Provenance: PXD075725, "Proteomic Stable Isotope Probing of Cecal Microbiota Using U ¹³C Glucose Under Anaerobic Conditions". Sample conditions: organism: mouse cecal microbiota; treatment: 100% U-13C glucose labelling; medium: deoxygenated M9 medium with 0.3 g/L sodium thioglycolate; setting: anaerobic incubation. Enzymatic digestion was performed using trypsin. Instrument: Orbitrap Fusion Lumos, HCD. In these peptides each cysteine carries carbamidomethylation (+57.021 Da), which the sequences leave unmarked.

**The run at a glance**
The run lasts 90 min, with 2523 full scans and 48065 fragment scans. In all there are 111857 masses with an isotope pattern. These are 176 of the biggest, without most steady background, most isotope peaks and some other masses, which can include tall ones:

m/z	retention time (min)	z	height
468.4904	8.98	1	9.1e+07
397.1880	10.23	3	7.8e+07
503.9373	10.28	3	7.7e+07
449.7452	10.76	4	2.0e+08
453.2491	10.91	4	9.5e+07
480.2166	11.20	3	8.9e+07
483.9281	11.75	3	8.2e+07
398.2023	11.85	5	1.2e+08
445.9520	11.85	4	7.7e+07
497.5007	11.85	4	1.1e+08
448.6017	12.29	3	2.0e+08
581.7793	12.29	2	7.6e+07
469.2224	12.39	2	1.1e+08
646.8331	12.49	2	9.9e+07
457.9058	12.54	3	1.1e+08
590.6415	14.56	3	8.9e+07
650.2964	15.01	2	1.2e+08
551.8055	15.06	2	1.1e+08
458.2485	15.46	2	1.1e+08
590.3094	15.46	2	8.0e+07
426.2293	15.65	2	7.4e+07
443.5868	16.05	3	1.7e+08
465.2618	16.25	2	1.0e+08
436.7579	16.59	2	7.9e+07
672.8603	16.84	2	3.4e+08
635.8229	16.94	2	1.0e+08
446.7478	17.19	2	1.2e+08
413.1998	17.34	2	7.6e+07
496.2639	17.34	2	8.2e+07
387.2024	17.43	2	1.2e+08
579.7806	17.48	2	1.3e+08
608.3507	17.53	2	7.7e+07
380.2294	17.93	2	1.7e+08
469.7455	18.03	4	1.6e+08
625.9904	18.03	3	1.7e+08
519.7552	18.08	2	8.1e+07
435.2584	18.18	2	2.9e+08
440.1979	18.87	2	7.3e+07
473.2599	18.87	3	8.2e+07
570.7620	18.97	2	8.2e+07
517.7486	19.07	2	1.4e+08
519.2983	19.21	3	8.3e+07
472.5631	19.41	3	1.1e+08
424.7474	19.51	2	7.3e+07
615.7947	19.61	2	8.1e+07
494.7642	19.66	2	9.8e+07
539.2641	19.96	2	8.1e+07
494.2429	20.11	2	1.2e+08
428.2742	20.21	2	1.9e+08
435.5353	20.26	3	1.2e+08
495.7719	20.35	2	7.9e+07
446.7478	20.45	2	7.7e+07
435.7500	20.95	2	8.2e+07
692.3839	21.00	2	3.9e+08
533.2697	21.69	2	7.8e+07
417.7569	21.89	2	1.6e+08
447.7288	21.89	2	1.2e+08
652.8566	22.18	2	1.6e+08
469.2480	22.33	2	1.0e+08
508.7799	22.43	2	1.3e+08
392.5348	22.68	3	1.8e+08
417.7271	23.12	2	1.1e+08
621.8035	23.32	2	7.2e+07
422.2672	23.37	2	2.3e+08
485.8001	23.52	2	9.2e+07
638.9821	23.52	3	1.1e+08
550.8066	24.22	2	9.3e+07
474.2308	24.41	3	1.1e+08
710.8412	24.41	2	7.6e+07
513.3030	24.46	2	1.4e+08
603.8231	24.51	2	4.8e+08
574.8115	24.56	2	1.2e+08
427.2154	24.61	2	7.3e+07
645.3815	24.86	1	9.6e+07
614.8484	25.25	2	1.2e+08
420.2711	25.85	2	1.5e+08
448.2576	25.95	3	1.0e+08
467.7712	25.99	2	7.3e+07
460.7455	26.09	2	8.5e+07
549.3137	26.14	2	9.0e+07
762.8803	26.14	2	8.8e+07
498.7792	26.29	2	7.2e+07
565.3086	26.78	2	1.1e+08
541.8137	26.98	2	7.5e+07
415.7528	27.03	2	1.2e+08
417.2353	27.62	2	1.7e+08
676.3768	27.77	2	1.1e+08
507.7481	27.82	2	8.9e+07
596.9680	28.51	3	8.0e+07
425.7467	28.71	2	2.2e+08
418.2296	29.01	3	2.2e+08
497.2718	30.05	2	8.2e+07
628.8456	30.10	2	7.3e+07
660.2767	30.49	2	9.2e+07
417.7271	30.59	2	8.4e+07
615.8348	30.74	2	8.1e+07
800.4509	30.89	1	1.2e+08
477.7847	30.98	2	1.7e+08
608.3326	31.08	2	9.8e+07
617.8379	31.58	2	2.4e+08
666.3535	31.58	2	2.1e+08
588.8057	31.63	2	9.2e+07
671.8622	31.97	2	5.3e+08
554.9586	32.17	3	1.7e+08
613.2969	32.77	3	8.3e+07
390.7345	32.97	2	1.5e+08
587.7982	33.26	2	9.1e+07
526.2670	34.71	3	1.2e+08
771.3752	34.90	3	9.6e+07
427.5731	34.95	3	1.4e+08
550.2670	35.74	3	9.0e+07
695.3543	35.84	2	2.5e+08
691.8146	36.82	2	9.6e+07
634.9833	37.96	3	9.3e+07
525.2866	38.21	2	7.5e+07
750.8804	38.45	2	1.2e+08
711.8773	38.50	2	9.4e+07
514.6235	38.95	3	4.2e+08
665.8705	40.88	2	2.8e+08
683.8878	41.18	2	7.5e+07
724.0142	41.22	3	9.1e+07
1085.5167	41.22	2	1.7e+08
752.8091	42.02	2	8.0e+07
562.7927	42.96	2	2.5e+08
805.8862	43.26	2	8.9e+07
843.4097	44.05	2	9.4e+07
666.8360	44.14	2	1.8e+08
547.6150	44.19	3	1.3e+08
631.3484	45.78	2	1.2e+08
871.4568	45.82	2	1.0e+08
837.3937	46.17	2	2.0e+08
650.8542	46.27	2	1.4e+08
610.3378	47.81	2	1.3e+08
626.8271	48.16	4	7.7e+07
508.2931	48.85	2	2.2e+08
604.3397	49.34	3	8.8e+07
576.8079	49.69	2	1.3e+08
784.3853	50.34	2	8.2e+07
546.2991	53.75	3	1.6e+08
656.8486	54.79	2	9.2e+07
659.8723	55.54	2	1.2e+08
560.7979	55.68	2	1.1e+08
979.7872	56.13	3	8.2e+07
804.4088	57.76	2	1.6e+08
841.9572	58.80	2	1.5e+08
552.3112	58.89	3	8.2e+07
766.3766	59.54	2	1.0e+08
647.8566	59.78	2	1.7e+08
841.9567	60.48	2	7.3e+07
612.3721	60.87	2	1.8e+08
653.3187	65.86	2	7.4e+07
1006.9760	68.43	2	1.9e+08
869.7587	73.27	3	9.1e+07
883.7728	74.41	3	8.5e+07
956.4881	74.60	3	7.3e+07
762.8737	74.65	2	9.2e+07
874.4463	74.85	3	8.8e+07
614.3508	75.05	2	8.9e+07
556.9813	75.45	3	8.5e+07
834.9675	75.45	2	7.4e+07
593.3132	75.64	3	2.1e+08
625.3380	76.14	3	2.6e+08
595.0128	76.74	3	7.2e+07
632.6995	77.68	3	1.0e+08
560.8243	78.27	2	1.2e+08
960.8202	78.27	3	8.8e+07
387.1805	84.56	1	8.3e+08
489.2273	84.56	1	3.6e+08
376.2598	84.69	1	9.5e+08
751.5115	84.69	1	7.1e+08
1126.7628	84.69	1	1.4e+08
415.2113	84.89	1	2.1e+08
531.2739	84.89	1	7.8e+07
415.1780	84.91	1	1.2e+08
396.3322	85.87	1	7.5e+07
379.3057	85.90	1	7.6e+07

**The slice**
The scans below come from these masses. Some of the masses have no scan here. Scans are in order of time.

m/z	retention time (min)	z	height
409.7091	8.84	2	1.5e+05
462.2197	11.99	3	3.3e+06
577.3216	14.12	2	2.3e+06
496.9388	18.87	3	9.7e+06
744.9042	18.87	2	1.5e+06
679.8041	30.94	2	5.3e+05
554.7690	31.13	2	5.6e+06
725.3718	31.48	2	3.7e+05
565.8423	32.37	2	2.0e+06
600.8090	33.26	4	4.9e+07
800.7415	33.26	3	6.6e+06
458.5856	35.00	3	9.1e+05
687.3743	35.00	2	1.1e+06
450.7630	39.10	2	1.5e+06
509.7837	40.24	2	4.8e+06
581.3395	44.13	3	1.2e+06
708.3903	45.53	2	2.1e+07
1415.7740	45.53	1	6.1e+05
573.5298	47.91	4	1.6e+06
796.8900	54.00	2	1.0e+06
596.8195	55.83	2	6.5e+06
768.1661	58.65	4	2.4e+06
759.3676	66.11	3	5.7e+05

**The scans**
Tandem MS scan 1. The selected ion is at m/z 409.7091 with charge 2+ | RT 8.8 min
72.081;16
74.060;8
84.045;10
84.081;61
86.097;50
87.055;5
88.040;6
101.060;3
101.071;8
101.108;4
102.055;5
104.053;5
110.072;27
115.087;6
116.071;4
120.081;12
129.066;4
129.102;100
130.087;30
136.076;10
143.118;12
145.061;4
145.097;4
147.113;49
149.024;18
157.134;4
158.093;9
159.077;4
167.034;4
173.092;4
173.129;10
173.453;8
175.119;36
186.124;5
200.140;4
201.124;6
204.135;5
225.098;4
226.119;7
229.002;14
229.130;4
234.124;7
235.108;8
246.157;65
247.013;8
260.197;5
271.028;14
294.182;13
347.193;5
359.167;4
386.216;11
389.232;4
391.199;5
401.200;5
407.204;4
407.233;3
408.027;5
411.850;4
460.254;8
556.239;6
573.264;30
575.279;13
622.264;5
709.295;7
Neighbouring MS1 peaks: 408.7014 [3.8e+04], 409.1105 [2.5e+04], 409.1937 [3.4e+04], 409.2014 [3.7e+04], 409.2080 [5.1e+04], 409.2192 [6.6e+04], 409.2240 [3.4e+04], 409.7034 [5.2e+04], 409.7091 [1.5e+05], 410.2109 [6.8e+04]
Candidate: RSDVDAR
Probability correct: 90%
Marked peaks:
* 72.081 = imm(V)
* 88.040 = imm(D)
* 158.093 = y1-NH3
* 175.119 = y1
* 229.130 = y2-NH3
* 246.157 = y2
* 359.167 = b3
* 401.200 = precursor-NH3^2+
* 460.254 = y4
* 556.239 = b5-NH3
* 573.264 = b5
* 575.279 = y5

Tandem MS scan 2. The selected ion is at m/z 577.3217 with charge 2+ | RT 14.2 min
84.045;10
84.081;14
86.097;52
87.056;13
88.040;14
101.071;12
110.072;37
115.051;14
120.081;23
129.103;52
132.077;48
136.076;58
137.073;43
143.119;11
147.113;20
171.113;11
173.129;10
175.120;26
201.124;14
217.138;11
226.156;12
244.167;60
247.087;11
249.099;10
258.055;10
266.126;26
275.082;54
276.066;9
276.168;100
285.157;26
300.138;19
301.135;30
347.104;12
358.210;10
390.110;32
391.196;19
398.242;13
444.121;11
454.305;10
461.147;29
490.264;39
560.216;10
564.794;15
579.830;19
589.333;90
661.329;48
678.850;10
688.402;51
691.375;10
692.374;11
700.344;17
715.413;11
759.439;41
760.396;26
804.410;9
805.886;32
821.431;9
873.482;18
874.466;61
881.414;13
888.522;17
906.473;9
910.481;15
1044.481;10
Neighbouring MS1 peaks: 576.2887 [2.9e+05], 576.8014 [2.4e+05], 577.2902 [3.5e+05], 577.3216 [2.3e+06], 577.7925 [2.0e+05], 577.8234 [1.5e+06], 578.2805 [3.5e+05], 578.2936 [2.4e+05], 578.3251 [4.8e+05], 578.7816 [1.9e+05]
Candidate: HQVTYAPLPK
Probability correct: 99%
Marked peaks:
* 84.045 = imm(Q-NH3)
* 84.081 = imm(K-NH3)
* 86.097 = imm(L/I)
* 101.071 = imm(Q)
* 110.072 = imm(H)
* 129.103 = y1-H2O
* 136.076 = imm(Y)
* 147.113 = y1
* 226.156 = y2-H2O
* 244.167 = y2
* 249.099 = b2-NH3
* 266.126 = b2
* 454.305 = y4
* 688.402 = y6
* 700.344 = b6
* 888.522 = y8
* 910.481 = b8

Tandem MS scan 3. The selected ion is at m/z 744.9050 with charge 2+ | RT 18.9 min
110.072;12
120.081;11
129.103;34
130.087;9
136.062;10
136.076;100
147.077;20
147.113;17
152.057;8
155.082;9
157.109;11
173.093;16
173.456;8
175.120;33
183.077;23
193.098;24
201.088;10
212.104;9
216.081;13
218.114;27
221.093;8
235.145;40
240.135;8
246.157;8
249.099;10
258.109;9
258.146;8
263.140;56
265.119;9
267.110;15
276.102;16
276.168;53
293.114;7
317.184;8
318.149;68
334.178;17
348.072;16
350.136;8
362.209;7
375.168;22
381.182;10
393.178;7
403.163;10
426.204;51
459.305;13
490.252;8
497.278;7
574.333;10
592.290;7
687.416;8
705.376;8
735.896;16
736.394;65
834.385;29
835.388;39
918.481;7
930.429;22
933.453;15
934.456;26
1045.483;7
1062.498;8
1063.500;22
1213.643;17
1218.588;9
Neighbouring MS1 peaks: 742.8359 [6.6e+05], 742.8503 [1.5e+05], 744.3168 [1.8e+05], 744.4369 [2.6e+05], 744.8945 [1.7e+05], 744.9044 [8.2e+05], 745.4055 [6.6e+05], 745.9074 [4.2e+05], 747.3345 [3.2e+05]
Candidate: RKELEEIVSETR
Probability correct: 60%
Marked peaks:
* 157.109 = y1-H2O
* 175.120 = y1
* 276.168 = y2
* 735.896 = precursor-H2O^2+
* 736.394 = precursor-NH3^2+
* 1213.643 = b10

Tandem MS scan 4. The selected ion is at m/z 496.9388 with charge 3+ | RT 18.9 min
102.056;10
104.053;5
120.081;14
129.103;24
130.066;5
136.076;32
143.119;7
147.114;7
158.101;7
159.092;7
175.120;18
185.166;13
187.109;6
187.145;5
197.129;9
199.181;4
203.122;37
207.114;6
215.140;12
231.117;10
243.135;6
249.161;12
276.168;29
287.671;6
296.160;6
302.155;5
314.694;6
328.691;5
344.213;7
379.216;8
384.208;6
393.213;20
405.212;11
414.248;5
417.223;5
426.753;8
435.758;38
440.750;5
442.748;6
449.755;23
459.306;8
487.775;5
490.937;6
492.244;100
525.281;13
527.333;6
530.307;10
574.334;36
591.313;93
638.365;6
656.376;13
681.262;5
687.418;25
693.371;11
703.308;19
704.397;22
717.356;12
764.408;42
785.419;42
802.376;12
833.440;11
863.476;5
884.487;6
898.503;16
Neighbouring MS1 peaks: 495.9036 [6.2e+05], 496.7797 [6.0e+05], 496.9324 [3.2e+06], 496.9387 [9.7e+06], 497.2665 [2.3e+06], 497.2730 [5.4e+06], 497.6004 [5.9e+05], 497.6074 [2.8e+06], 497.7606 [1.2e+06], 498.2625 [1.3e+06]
Candidate: RKELEEIVSETR
Probability correct: 99%
Marked peaks:
* 102.056 = imm(E)
* 175.120 = y1
* 187.109 = internal VS
* 215.140 = internal EL-CO
* 243.135 = internal EL
* 276.168 = y2
* 296.160 = y5^2+
* 328.691 = b5^2+
* 384.208 = b6-H2O^2+
* 393.213 = b6^2+
* 405.212 = y3
* 414.248 = b3
* 417.223 = y7^2+
* 440.750 = b7-H2O^2+
* 449.755 = b7^2+
* 490.937 = precursor-H2O^3+
* 492.244 = y4
* 527.333 = b4
* 591.313 = y5
* 638.365 = b5-H2O
* 656.376 = b5
* 704.397 = y6
* 785.419 = b6
* 833.440 = y7
* 898.503 = b7

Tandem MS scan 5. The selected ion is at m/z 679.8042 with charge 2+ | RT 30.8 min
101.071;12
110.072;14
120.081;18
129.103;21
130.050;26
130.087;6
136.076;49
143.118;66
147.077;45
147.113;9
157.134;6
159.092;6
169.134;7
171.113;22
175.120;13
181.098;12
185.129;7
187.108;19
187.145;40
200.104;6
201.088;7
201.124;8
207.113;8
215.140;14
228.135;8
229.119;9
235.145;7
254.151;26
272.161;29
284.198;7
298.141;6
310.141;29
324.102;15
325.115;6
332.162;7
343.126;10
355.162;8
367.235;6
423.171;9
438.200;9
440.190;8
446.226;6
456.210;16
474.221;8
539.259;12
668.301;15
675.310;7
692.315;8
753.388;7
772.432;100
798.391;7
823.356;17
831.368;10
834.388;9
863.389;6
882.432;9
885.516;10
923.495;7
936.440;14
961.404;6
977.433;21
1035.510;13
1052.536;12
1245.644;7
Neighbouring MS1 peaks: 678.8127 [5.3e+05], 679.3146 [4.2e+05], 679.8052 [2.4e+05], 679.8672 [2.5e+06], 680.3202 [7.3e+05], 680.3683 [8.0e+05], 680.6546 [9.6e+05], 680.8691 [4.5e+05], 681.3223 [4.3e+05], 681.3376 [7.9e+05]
Candidate: YCVIMCGGVGSR
Probability correct: 90%
Marked peaks:
* 136.076 = imm(Y)
* 175.120 = y1
* 324.102 = b2
* 423.171 = b3
* 692.315 = y7
* 823.356 = y8
* 936.440 = y9
* 1035.510 = y10

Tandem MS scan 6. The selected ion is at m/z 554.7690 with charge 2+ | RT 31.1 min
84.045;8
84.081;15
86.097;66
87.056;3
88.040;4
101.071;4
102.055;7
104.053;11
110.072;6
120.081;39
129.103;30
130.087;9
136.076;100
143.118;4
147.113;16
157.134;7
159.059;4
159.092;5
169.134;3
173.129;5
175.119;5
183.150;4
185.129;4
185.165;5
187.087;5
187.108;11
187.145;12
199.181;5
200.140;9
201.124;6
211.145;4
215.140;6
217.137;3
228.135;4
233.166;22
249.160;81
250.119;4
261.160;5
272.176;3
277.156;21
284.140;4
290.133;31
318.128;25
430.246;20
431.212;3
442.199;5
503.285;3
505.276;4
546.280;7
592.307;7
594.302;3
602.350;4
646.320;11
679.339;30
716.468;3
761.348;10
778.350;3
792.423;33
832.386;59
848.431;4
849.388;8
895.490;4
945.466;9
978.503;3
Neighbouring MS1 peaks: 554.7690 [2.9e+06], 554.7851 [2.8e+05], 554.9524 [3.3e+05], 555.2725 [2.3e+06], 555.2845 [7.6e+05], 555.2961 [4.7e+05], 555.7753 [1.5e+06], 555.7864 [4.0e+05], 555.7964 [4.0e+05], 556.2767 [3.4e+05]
Candidate: YLADSEPWK
Probability correct: 99%
Marked peaks:
* 84.045 = imm(E-H2O)
* 84.081 = imm(K-NH3)
* 86.097 = imm(L/I)
* 88.040 = imm(D)
* 102.055 = imm(E)
* 129.103 = y1-H2O
* 130.087 = y1-NH3
* 136.076 = imm(Y)
* 147.113 = y1
* 157.134 = internal LA-CO
* 159.092 = imm(W)
* 185.129 = internal LA
* 249.160 = a2
* 277.156 = b2
* 284.140 = internal PW
* 430.246 = y3
* 646.320 = y5
* 761.348 = y6
* 832.386 = y7
* 945.466 = y8

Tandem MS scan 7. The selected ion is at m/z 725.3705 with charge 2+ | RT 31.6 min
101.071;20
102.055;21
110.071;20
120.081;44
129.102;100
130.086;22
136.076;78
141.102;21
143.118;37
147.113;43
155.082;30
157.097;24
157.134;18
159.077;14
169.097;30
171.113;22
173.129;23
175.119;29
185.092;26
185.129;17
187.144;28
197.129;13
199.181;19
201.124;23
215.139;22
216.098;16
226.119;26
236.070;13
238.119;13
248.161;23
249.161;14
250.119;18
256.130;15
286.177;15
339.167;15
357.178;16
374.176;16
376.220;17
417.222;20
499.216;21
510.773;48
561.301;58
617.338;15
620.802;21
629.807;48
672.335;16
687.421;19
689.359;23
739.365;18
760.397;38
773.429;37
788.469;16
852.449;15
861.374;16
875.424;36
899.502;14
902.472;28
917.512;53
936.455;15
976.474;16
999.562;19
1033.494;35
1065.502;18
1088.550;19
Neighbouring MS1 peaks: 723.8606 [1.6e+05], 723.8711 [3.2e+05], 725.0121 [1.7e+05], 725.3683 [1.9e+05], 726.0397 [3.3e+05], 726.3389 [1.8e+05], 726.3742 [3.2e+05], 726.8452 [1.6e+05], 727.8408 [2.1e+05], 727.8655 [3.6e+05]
Candidate: unknown

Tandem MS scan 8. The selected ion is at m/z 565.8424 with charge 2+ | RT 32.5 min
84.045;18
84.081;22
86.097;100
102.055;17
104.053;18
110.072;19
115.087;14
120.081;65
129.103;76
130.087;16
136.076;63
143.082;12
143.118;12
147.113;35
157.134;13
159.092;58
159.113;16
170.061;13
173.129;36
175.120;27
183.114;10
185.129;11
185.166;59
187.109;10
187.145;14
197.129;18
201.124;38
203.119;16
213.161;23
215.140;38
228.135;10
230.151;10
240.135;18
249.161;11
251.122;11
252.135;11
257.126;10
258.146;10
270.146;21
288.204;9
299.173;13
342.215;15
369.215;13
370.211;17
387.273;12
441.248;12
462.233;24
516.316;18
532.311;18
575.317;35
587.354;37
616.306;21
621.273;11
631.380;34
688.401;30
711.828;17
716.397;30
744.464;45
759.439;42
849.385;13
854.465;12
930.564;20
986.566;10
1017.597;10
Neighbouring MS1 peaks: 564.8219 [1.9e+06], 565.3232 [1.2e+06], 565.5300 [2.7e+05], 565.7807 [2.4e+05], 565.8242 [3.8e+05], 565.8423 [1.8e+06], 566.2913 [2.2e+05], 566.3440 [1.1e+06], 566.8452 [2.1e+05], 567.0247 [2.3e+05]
Candidate: LSSVIVSNAIK
Probability correct: 99%
Marked peaks:
* 84.081 = imm(K-NH3)
* 86.097 = imm(L/I)
* 129.103 = y1-H2O
* 130.087 = y1-NH3
* 147.113 = y1
* 173.129 = a2
* 183.114 = b2-H2O
* 201.124 = b2
* 258.146 = y5-NH3^2+
* 270.146 = b3-H2O
* 299.173 = internal NAI
* 369.215 = b4-H2O
* 532.311 = y5
* 631.380 = y6
* 744.464 = y7
* 854.465 = b9-NH3
* 930.564 = y9
* 1017.597 = y10
Apparently also in the isolation window: AAGGLAIIGTER (2+), giving b2 143.082, y1 175.120, b4 257.126, b5 370.211, b6 441.248, y4 462.233, y5 575.317, y6 688.401, y7 759.439, y10 986.566

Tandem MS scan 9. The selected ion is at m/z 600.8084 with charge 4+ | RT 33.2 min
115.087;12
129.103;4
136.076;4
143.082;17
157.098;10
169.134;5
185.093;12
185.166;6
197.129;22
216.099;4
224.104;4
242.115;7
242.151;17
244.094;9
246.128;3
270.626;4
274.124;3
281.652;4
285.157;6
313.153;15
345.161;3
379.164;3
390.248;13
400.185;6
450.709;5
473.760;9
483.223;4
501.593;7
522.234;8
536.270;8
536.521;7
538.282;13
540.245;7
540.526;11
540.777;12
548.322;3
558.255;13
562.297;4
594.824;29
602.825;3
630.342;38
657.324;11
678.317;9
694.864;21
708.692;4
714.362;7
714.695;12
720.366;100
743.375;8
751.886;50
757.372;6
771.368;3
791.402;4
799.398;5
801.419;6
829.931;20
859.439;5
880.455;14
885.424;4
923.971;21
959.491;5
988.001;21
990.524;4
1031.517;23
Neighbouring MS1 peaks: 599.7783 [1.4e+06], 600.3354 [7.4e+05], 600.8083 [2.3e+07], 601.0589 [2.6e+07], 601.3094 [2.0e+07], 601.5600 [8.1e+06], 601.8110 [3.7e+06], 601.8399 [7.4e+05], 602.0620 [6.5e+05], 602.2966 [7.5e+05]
Candidate: AAVPSGASTGVNEALELRDGDKSR
Probability correct: 99%
Marked peaks:
* 115.087 = a2
* 129.103 = internal GV-CO
* 143.082 = b2
* 157.098 = internal GV
* 169.134 = internal VP-CO
* 185.093 = internal PS
* 197.129 = internal VP
* 216.099 = internal SGA
* 224.104 = internal PSG-H2O
* 242.115 = internal PSG
* 242.151 = b3
* 244.094 = internal NE
* 281.652 = y5^2+
* 313.153 = internal PSGA
* 390.248 = y3
* 400.185 = internal GVNE
* 473.760 = y8^2+
* 501.593 = y13^3+
* 538.282 = y9^2+
* 540.526 = y21^4+
* 540.777 = y21^4+ M+1
* 562.297 = y5
* 594.824 = y10^2+
* 630.342 = y11^2+
* 694.864 = y12^2+
* 720.366 = y21^3+
* 743.375 = y13-NH3^2+
* 751.886 = y13^2+
* 799.398 = b10
* 801.419 = y14^2+
* 829.931 = y15^2+
* 880.455 = y16^2+
* 923.971 = y17^2+
* 959.491 = y18^2+
* 988.001 = y19^2+
* 1031.517 = y20^2+

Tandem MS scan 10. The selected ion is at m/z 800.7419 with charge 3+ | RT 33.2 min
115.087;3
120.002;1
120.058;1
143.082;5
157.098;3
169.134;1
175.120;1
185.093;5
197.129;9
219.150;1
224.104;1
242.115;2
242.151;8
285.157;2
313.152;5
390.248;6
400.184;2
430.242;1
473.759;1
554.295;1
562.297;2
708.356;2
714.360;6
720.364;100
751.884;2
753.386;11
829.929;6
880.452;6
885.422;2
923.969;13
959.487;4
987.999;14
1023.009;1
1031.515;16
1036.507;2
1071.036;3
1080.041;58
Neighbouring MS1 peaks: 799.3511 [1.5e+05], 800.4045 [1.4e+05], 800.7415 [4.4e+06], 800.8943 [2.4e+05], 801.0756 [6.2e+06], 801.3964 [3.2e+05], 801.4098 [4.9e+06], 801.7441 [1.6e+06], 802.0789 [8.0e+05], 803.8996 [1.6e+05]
The same neutral mass as scan 9, at another charge and at about the same time. Shared peaks include that scan's y13^2+, y15^2+, y16^2+, y17^2+, y18^2+, y19^2+, y20^2+ and y21^3+.
Candidate: AAVPSGASTGVNEALELRDGDKSR
Probability correct: 99%
Marked peaks:
* 115.087 = a2
* 143.082 = b2
* 157.098 = internal GV
* 169.134 = internal VP-CO
* 175.120 = y1
* 185.093 = internal PS
* 197.129 = internal VP
* 224.104 = internal PSG-H2O
* 242.115 = internal PSG
* 242.151 = b3
* 313.152 = internal PSGA
* 390.248 = y3
* 400.184 = internal GVNE
* 473.759 = y8^2+
* 554.295 = b7
* 562.297 = y5
* 720.364 = y21^3+
* 751.884 = y13^2+
* 753.386 = y22^3+
* 829.929 = y15^2+
* 880.452 = y16^2+
* 923.969 = y17^2+
* 959.487 = y18^2+
* 987.999 = y19^2+
* 1023.009 = y20-NH3^2+
* 1031.515 = y20^2+
* 1071.036 = y21-H2O^2+
* 1080.041 = y21^2+

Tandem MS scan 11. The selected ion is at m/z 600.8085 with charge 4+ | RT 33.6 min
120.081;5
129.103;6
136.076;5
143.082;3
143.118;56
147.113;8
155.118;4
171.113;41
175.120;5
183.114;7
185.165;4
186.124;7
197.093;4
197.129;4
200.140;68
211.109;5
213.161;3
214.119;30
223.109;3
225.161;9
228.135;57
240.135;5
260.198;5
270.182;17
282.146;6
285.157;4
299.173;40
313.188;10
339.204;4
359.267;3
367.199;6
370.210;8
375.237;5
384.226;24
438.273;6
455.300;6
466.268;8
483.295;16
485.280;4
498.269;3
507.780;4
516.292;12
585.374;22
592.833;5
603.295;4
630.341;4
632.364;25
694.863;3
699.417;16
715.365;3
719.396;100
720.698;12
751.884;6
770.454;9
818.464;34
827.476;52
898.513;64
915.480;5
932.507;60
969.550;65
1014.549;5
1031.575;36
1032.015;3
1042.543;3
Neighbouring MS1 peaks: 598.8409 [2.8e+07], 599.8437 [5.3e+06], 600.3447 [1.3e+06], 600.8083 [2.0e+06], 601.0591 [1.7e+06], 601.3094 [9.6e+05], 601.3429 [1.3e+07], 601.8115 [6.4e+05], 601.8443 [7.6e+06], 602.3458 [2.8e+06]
Same precursor as scan 9 and at about the same time. The peaks in common include scan 9's b2, y11^2+, y12^2+ and y13^2+.
Candidate: AAVPSGASTGVNEALELRDGDKSR
Probability correct: 90%
Marked peaks:
* 143.082 = b2
* 175.120 = y1
* 339.204 = b4
* 630.341 = y11^2+
* 694.863 = y12^2+
* 751.884 = y13^2+
Apparently also in the isolation window: AVVNVSGTDVLK (2+), giving y1 147.113, b2 171.113, y2 260.198, b3 270.182, y3 359.267, b4 384.226, b5 483.295, y6 632.364, y7 719.396, y8 818.464, y9 932.507, y10 1031.575

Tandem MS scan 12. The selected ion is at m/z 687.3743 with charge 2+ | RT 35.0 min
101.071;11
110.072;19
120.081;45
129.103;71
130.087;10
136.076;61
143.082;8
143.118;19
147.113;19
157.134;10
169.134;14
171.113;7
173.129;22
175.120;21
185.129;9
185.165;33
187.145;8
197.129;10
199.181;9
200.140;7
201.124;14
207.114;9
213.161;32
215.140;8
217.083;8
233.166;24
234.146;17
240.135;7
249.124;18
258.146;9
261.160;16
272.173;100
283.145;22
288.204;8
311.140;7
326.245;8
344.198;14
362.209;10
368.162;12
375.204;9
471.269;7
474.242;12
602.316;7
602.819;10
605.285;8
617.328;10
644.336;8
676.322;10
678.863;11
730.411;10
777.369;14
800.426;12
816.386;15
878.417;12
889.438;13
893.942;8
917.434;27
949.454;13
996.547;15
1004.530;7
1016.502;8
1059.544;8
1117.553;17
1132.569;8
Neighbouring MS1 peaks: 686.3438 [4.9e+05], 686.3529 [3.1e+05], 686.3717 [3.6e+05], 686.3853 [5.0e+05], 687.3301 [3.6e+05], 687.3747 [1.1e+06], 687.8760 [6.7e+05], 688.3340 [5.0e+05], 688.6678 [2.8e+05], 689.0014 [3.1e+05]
Candidate: KLEADGWQLVSK
Probability correct: 90%
Marked peaks:
* 101.071 = imm(Q)
* 129.103 = y1-H2O
* 130.087 = y1-NH3
* 147.113 = y1
* 234.146 = y2
* 678.863 = precursor-NH3^2+
* 800.426 = y7-NH3
* 1132.569 = y10

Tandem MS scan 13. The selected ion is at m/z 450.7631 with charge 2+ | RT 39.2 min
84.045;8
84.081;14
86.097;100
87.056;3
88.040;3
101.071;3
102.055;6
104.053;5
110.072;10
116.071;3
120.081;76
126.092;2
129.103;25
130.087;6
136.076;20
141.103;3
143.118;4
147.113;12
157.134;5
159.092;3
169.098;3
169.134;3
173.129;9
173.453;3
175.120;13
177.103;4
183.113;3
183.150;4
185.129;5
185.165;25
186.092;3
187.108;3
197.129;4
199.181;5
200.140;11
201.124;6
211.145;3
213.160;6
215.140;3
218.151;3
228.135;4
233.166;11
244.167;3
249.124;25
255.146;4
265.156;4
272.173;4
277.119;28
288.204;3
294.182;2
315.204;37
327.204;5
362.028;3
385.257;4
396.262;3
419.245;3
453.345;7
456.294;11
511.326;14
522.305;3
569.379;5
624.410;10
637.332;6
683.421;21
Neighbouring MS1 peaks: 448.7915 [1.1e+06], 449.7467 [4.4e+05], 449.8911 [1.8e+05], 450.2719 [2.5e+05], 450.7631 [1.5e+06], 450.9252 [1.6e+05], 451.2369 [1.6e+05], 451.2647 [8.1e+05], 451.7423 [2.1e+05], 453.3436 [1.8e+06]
Candidate: FELPVPAK
Probability correct: 99%
Marked peaks:
* 84.045 = imm(E-H2O)
* 84.081 = imm(K-NH3)
* 86.097 = imm(L/I)
* 102.055 = imm(E)
* 120.081 = imm(F)
* 129.103 = y1-H2O
* 130.087 = y1-NH3
* 141.103 = internal PA-CO
* 147.113 = y1
* 169.098 = internal PA
* 169.134 = internal PV-CO
* 183.150 = internal LP-CO
* 197.129 = internal PV
* 200.140 = y2-H2O
* 201.124 = y2-NH3
* 211.145 = internal LP
* 218.151 = y2
* 249.124 = a2
* 277.119 = b2
* 294.182 = internal PVP
* 315.204 = y3
* 396.262 = y4-H2O
* 511.326 = y5
* 624.410 = y6

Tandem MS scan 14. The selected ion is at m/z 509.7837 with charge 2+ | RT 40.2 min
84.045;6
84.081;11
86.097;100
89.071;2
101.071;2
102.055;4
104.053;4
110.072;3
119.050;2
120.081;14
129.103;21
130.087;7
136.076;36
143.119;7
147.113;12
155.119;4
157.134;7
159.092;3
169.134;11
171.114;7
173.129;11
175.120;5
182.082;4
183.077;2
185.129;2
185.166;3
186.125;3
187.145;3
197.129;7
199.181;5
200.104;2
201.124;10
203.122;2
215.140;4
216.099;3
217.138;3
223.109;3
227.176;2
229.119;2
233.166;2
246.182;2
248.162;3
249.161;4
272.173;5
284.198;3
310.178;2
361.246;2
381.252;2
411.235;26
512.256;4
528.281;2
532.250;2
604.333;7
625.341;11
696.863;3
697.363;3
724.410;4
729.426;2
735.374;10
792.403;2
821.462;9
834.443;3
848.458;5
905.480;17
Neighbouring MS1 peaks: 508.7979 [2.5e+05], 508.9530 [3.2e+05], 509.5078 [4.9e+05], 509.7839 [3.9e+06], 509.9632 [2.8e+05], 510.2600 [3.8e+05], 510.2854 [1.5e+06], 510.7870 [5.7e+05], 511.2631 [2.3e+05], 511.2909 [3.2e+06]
Candidate: IGLMNELTK
Probability correct: 99%
Marked peaks:
* 84.045 = imm(E-H2O)
* 84.081 = imm(K-NH3)
* 86.097 = imm(L/I)
* 102.055 = imm(E)
* 104.053 = imm(M)
* 129.103 = y1-H2O
* 130.087 = y1-NH3
* 143.119 = a2
* 147.113 = y1
* 171.114 = b2
* 248.162 = y2
* 284.198 = b3
* 361.246 = y3
* 512.256 = b5-NH3
* 604.333 = y5
* 735.374 = y6
* 848.458 = y7
* 905.480 = y8

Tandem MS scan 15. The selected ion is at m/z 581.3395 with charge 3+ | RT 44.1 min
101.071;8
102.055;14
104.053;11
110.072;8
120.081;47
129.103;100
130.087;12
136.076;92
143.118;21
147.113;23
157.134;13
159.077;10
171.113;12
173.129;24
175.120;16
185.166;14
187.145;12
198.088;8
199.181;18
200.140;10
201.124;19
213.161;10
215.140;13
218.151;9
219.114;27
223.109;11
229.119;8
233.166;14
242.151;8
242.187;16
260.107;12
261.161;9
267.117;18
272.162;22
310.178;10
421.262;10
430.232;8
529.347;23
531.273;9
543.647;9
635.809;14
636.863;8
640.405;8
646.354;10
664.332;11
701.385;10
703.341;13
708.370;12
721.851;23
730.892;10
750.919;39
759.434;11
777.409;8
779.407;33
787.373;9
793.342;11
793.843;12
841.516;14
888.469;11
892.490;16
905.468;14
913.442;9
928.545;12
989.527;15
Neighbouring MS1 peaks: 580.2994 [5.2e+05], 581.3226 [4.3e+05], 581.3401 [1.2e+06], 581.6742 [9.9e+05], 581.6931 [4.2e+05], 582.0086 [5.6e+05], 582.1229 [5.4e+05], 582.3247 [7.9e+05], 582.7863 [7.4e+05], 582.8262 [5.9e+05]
Candidate: LKVEGLLTELNQEKK
Probability correct: 99%
Marked peaks:
* 101.071 = imm(Q)
* 102.055 = imm(E)
* 129.103 = y1-H2O
* 130.087 = y1-NH3
* 147.113 = y1
* 242.187 = b2
* 543.647 = y14^3+
* 636.863 = y11^2+
* 640.405 = b6
* 646.354 = y5
* 701.385 = y12^2+
* 750.919 = y13^2+
* 759.434 = y6
* 989.527 = y8
Apparently also in the isolation window: TGLIADAALYR (2+), giving b2 159.077, y1 175.120, b3 272.162, y6 708.370, y7 779.407, y8 892.490

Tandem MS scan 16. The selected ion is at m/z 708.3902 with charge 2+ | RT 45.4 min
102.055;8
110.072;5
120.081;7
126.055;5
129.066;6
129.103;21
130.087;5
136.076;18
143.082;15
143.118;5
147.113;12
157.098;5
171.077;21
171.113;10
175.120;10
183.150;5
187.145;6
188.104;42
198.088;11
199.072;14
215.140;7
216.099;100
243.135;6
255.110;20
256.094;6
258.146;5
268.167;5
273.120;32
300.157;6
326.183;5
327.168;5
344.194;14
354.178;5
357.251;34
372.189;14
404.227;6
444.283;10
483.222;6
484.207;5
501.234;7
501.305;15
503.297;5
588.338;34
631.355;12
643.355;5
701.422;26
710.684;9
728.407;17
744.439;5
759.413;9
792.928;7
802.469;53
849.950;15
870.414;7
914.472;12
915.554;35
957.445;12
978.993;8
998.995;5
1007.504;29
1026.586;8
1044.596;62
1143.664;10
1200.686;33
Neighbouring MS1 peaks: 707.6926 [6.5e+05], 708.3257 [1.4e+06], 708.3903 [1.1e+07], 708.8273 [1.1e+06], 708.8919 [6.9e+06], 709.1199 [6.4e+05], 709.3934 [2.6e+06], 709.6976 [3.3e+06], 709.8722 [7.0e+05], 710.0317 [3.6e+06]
Candidate: NTGVELTLSGSPIK
Probability correct: 99%
Marked peaks:
* 102.055 = imm(E)
* 129.103 = y1-H2O
* 130.087 = y1-NH3
* 147.113 = y1
* 157.098 = internal GV
* 187.145 = internal LT-CO
* 188.104 = a2
* 198.088 = b2-H2O
* 199.072 = b2-NH3
* 215.140 = internal LT
* 216.099 = b2
* 243.135 = internal EL
* 255.110 = b3-H2O
* 256.094 = b3-NH3
* 258.146 = internal TGV
* 273.120 = b3
* 344.194 = a4
* 354.178 = b4-H2O
* 357.251 = y3
* 372.189 = b4
* 444.283 = y4
* 483.222 = b5-H2O
* 484.207 = b5-NH3
* 501.234 = b5
* 501.305 = y5
* 588.338 = y6
* 701.422 = y7
* 802.469 = y8
* 915.554 = y9
* 1026.586 = y10-H2O
* 1044.596 = y10
* 1143.664 = y11
* 1200.686 = y12

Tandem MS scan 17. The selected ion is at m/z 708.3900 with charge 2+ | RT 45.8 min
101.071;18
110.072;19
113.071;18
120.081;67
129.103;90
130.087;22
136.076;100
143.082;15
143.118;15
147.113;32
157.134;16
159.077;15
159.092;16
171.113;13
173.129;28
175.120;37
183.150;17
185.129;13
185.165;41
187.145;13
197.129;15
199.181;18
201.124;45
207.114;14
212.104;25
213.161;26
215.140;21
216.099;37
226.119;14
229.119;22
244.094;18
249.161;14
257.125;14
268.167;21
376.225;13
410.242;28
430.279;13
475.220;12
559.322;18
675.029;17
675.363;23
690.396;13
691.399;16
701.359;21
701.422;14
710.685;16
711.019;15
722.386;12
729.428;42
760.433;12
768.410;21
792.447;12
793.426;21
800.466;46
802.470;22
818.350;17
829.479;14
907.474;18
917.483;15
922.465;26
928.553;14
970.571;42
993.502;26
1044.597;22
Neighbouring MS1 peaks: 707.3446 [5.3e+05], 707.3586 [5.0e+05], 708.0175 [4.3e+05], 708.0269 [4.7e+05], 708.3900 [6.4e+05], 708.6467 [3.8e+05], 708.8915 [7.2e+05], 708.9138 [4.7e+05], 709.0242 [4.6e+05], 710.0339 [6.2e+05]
Same precursor as scan 16 and at about the same time. The peaks in common include scan 16's b2, y1, y7, y8 and y10.
Candidate: NTGVELTLSGSPIK
Probability correct: 90%
Marked peaks:
* 129.103 = y1-H2O
* 130.087 = y1-NH3
* 147.113 = y1
* 216.099 = b2
* 701.422 = y7
* 802.470 = y8
* 1044.597 = y10
Apparently also in the isolation window: AANYAEAYEALAR (2+), giving b2 143.082, y1 175.120, b3 257.125, y4 430.279, y5 559.322, y6 722.386, y7 793.426, y8 922.465, y9 993.502

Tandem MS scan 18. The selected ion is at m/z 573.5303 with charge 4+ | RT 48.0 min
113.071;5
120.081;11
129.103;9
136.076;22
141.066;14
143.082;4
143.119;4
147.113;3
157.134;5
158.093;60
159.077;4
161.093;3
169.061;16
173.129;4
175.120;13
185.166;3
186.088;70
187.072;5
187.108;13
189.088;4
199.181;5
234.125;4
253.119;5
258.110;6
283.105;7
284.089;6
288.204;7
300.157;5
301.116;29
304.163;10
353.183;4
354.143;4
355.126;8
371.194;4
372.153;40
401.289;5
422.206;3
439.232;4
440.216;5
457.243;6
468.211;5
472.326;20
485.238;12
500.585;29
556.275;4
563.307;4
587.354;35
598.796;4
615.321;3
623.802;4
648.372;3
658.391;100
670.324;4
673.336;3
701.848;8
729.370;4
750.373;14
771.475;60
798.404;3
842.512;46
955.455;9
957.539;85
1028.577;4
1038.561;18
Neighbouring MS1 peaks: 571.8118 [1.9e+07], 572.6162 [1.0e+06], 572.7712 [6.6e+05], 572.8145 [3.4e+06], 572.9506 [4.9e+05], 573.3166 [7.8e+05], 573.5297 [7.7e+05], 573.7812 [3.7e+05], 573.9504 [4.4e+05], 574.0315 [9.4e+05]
Candidate: not identified

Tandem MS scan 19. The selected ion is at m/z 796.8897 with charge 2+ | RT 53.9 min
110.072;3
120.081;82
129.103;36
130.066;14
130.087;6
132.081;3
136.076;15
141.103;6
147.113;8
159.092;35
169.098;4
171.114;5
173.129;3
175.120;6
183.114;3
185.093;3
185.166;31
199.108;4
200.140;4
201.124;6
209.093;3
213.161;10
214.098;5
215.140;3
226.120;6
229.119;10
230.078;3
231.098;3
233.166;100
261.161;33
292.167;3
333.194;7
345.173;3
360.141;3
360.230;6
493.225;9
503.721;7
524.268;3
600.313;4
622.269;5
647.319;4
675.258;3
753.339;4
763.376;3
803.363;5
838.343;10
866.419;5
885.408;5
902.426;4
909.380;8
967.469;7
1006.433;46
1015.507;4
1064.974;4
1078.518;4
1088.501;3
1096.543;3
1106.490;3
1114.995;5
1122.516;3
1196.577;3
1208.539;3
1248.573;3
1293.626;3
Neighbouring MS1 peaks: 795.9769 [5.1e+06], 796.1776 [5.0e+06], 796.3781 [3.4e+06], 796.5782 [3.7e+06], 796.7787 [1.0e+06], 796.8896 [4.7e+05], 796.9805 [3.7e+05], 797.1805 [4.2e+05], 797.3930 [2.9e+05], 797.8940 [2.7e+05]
Candidate: IDAPTQTLNDFAMR
Probability correct: 99%
Marked peaks:
* 120.081 = imm(F)
* 175.120 = y1
* 201.124 = a2
* 229.119 = b2
* 524.268 = y4
* 622.269 = y5-NH3
* 647.319 = y11^2+
* 753.339 = y6
* 866.419 = y7
* 967.469 = y8
* 1196.577 = y10
* 1293.626 = y11

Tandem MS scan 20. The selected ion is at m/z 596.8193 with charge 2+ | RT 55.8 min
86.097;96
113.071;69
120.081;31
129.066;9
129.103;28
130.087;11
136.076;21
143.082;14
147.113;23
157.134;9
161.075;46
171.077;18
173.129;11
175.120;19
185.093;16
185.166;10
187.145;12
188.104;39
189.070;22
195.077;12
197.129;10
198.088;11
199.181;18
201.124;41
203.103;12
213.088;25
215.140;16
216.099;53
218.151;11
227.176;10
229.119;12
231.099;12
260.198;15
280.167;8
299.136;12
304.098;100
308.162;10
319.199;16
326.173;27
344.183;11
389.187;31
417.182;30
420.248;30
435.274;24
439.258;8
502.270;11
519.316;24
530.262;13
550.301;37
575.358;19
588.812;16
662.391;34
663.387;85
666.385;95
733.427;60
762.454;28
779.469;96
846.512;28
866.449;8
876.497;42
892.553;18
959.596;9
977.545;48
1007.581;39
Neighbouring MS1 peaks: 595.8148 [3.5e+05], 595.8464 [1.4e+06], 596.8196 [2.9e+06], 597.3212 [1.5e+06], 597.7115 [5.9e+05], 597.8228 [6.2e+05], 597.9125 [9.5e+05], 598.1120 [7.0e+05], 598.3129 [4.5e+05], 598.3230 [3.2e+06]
Candidate: NTTNVIDFLR
Probability correct: 99%
Marked peaks:
* 86.097 = imm(L/I)
* 120.081 = imm(F)
* 175.120 = y1
* 188.104 = a2
* 198.088 = b2-H2O
* 216.099 = b2
* 299.136 = b3-H2O
* 435.274 = y3
* 530.262 = b5
* 550.301 = y4
* 663.387 = y5
* 762.454 = y6
* 876.497 = y7
* 977.545 = y8
Apparently also in the isolation window: ETLLASPAFLK (2+), giving y1 147.113, b2 231.099, y2 260.198, b3 344.183, y5 575.358, y6 662.391, y7 733.427, y8 846.512, y9 959.596

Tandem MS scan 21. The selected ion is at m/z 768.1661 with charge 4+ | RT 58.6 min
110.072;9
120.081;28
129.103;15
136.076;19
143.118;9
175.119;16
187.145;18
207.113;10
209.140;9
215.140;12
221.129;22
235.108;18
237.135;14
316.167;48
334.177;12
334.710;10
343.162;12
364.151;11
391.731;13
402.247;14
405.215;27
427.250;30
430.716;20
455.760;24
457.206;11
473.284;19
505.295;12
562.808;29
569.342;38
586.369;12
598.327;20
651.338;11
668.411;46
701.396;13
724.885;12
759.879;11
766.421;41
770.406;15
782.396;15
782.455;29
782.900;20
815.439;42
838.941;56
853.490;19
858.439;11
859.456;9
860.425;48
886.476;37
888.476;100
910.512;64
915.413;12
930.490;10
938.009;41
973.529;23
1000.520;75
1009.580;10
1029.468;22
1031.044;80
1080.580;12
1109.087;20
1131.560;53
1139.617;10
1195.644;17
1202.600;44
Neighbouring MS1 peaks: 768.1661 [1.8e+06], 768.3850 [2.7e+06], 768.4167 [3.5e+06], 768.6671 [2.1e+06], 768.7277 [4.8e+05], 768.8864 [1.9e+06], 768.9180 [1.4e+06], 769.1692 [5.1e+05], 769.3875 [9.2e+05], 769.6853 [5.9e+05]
Candidate: RVEALVNAGVDAVVIDTAHGHSANVVNTLK
Probability correct: 90%
Marked peaks:
* 110.072 = imm(H)
* 120.081 = b2-NH3^2+
* 129.103 = y1-H2O
* 187.145 = internal TL-CO
* 215.140 = internal TL
* 334.710 = b6^2+
* 343.162 = internal AGVD
* 391.731 = b7^2+
* 427.250 = b8^2+
* 455.760 = b9^2+
* 505.295 = b10^2+
* 562.808 = b11^2+
* 569.342 = b5
* 598.327 = b12^2+
* 668.411 = b6
* 724.885 = y14^2+
* 782.396 = y15^2+
* 782.455 = b7
* 782.900 = y15^2+ M+1
* 838.941 = y16^2+
* 853.490 = b8
* 888.476 = y17^2+
* 910.512 = b9
* 938.009 = y18^2+
* 973.529 = y19^2+
* 1009.580 = b10
* 1031.044 = y20^2+
* 1080.580 = y21^2+
* 1109.087 = y22^2+
* 1139.617 = y11
* 1195.644 = b12
Apparently also in the isolation window: FSVAMNANDLANLR (2+), giving y1 175.119, b2 235.108, b3 334.177, y3 402.247, b4 405.215, y4 473.284, y5 586.369, y6 701.396, y7 815.439, y8 886.476, y9 1000.520, y10 1131.560, y11 1202.600

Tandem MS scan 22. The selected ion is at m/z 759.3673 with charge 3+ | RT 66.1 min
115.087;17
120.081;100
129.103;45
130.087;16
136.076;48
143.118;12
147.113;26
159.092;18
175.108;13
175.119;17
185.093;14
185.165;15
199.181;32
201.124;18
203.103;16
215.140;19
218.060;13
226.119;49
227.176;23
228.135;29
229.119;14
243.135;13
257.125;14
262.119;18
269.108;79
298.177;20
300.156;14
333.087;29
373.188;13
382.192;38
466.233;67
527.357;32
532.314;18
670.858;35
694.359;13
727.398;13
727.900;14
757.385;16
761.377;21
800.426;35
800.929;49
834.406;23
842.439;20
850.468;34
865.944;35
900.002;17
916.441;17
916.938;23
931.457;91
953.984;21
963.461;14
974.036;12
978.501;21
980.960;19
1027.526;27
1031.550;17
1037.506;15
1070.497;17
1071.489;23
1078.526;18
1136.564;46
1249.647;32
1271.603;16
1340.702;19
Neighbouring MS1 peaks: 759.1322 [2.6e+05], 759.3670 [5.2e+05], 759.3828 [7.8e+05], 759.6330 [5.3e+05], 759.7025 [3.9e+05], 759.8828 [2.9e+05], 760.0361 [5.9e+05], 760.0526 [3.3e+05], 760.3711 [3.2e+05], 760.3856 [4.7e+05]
Candidate: TTIEGLSDKFNPEYWNYAK
Probability correct: 90%
Marked peaks:
* 120.081 = imm(F)
* 129.103 = y1-H2O
* 130.087 = y1-NH3
* 136.076 = imm(Y)
* 147.113 = y1
* 159.092 = imm(W)
* 175.108 = a2
* 185.093 = b2-H2O
* 201.124 = y2-NH3
* 203.103 = b2
* 298.177 = b3-H2O
* 300.156 = internal IEG
* 916.441 = y15^2+
* 916.938 = y15^2+ M+1
* 980.960 = y16^2+
* 1037.506 = y17^2+
* 1070.497 = y8

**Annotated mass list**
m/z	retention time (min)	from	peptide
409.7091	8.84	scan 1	RSDVDAR
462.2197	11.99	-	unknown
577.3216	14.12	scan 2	HQVTYAPLPK
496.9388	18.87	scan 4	RKELEEIVSETR
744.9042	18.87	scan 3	RKELEEIVSETR (uncertain)
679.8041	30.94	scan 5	YCVIMCGGVGSR
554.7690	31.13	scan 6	YLADSEPWK
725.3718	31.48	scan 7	unknown
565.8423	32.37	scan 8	LSSVIVSNAIK
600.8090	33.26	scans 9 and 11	AAVPSGASTGVNEALELRDGDKSR
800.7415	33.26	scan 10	AAVPSGASTGVNEALELRDGDKSR
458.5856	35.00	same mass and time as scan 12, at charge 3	KLEADGWQLVSK
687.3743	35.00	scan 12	KLEADGWQLVSK
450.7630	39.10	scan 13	FELPVPAK
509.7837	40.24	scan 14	IGLMNELTK
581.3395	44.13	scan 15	LKVEGLLTELNQEKK
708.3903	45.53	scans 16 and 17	NTGVELTLSGSPIK
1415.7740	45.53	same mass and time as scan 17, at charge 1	NTGVELTLSGSPIK
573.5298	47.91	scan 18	unknown
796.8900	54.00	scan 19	IDAPTQTLNDFAMR
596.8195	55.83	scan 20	NTTNVIDFLR
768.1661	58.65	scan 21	RVEALVNAGVDAVVIDTAHGHSANVVNTLK
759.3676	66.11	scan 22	TTIEGLSDKFNPEYWNYAK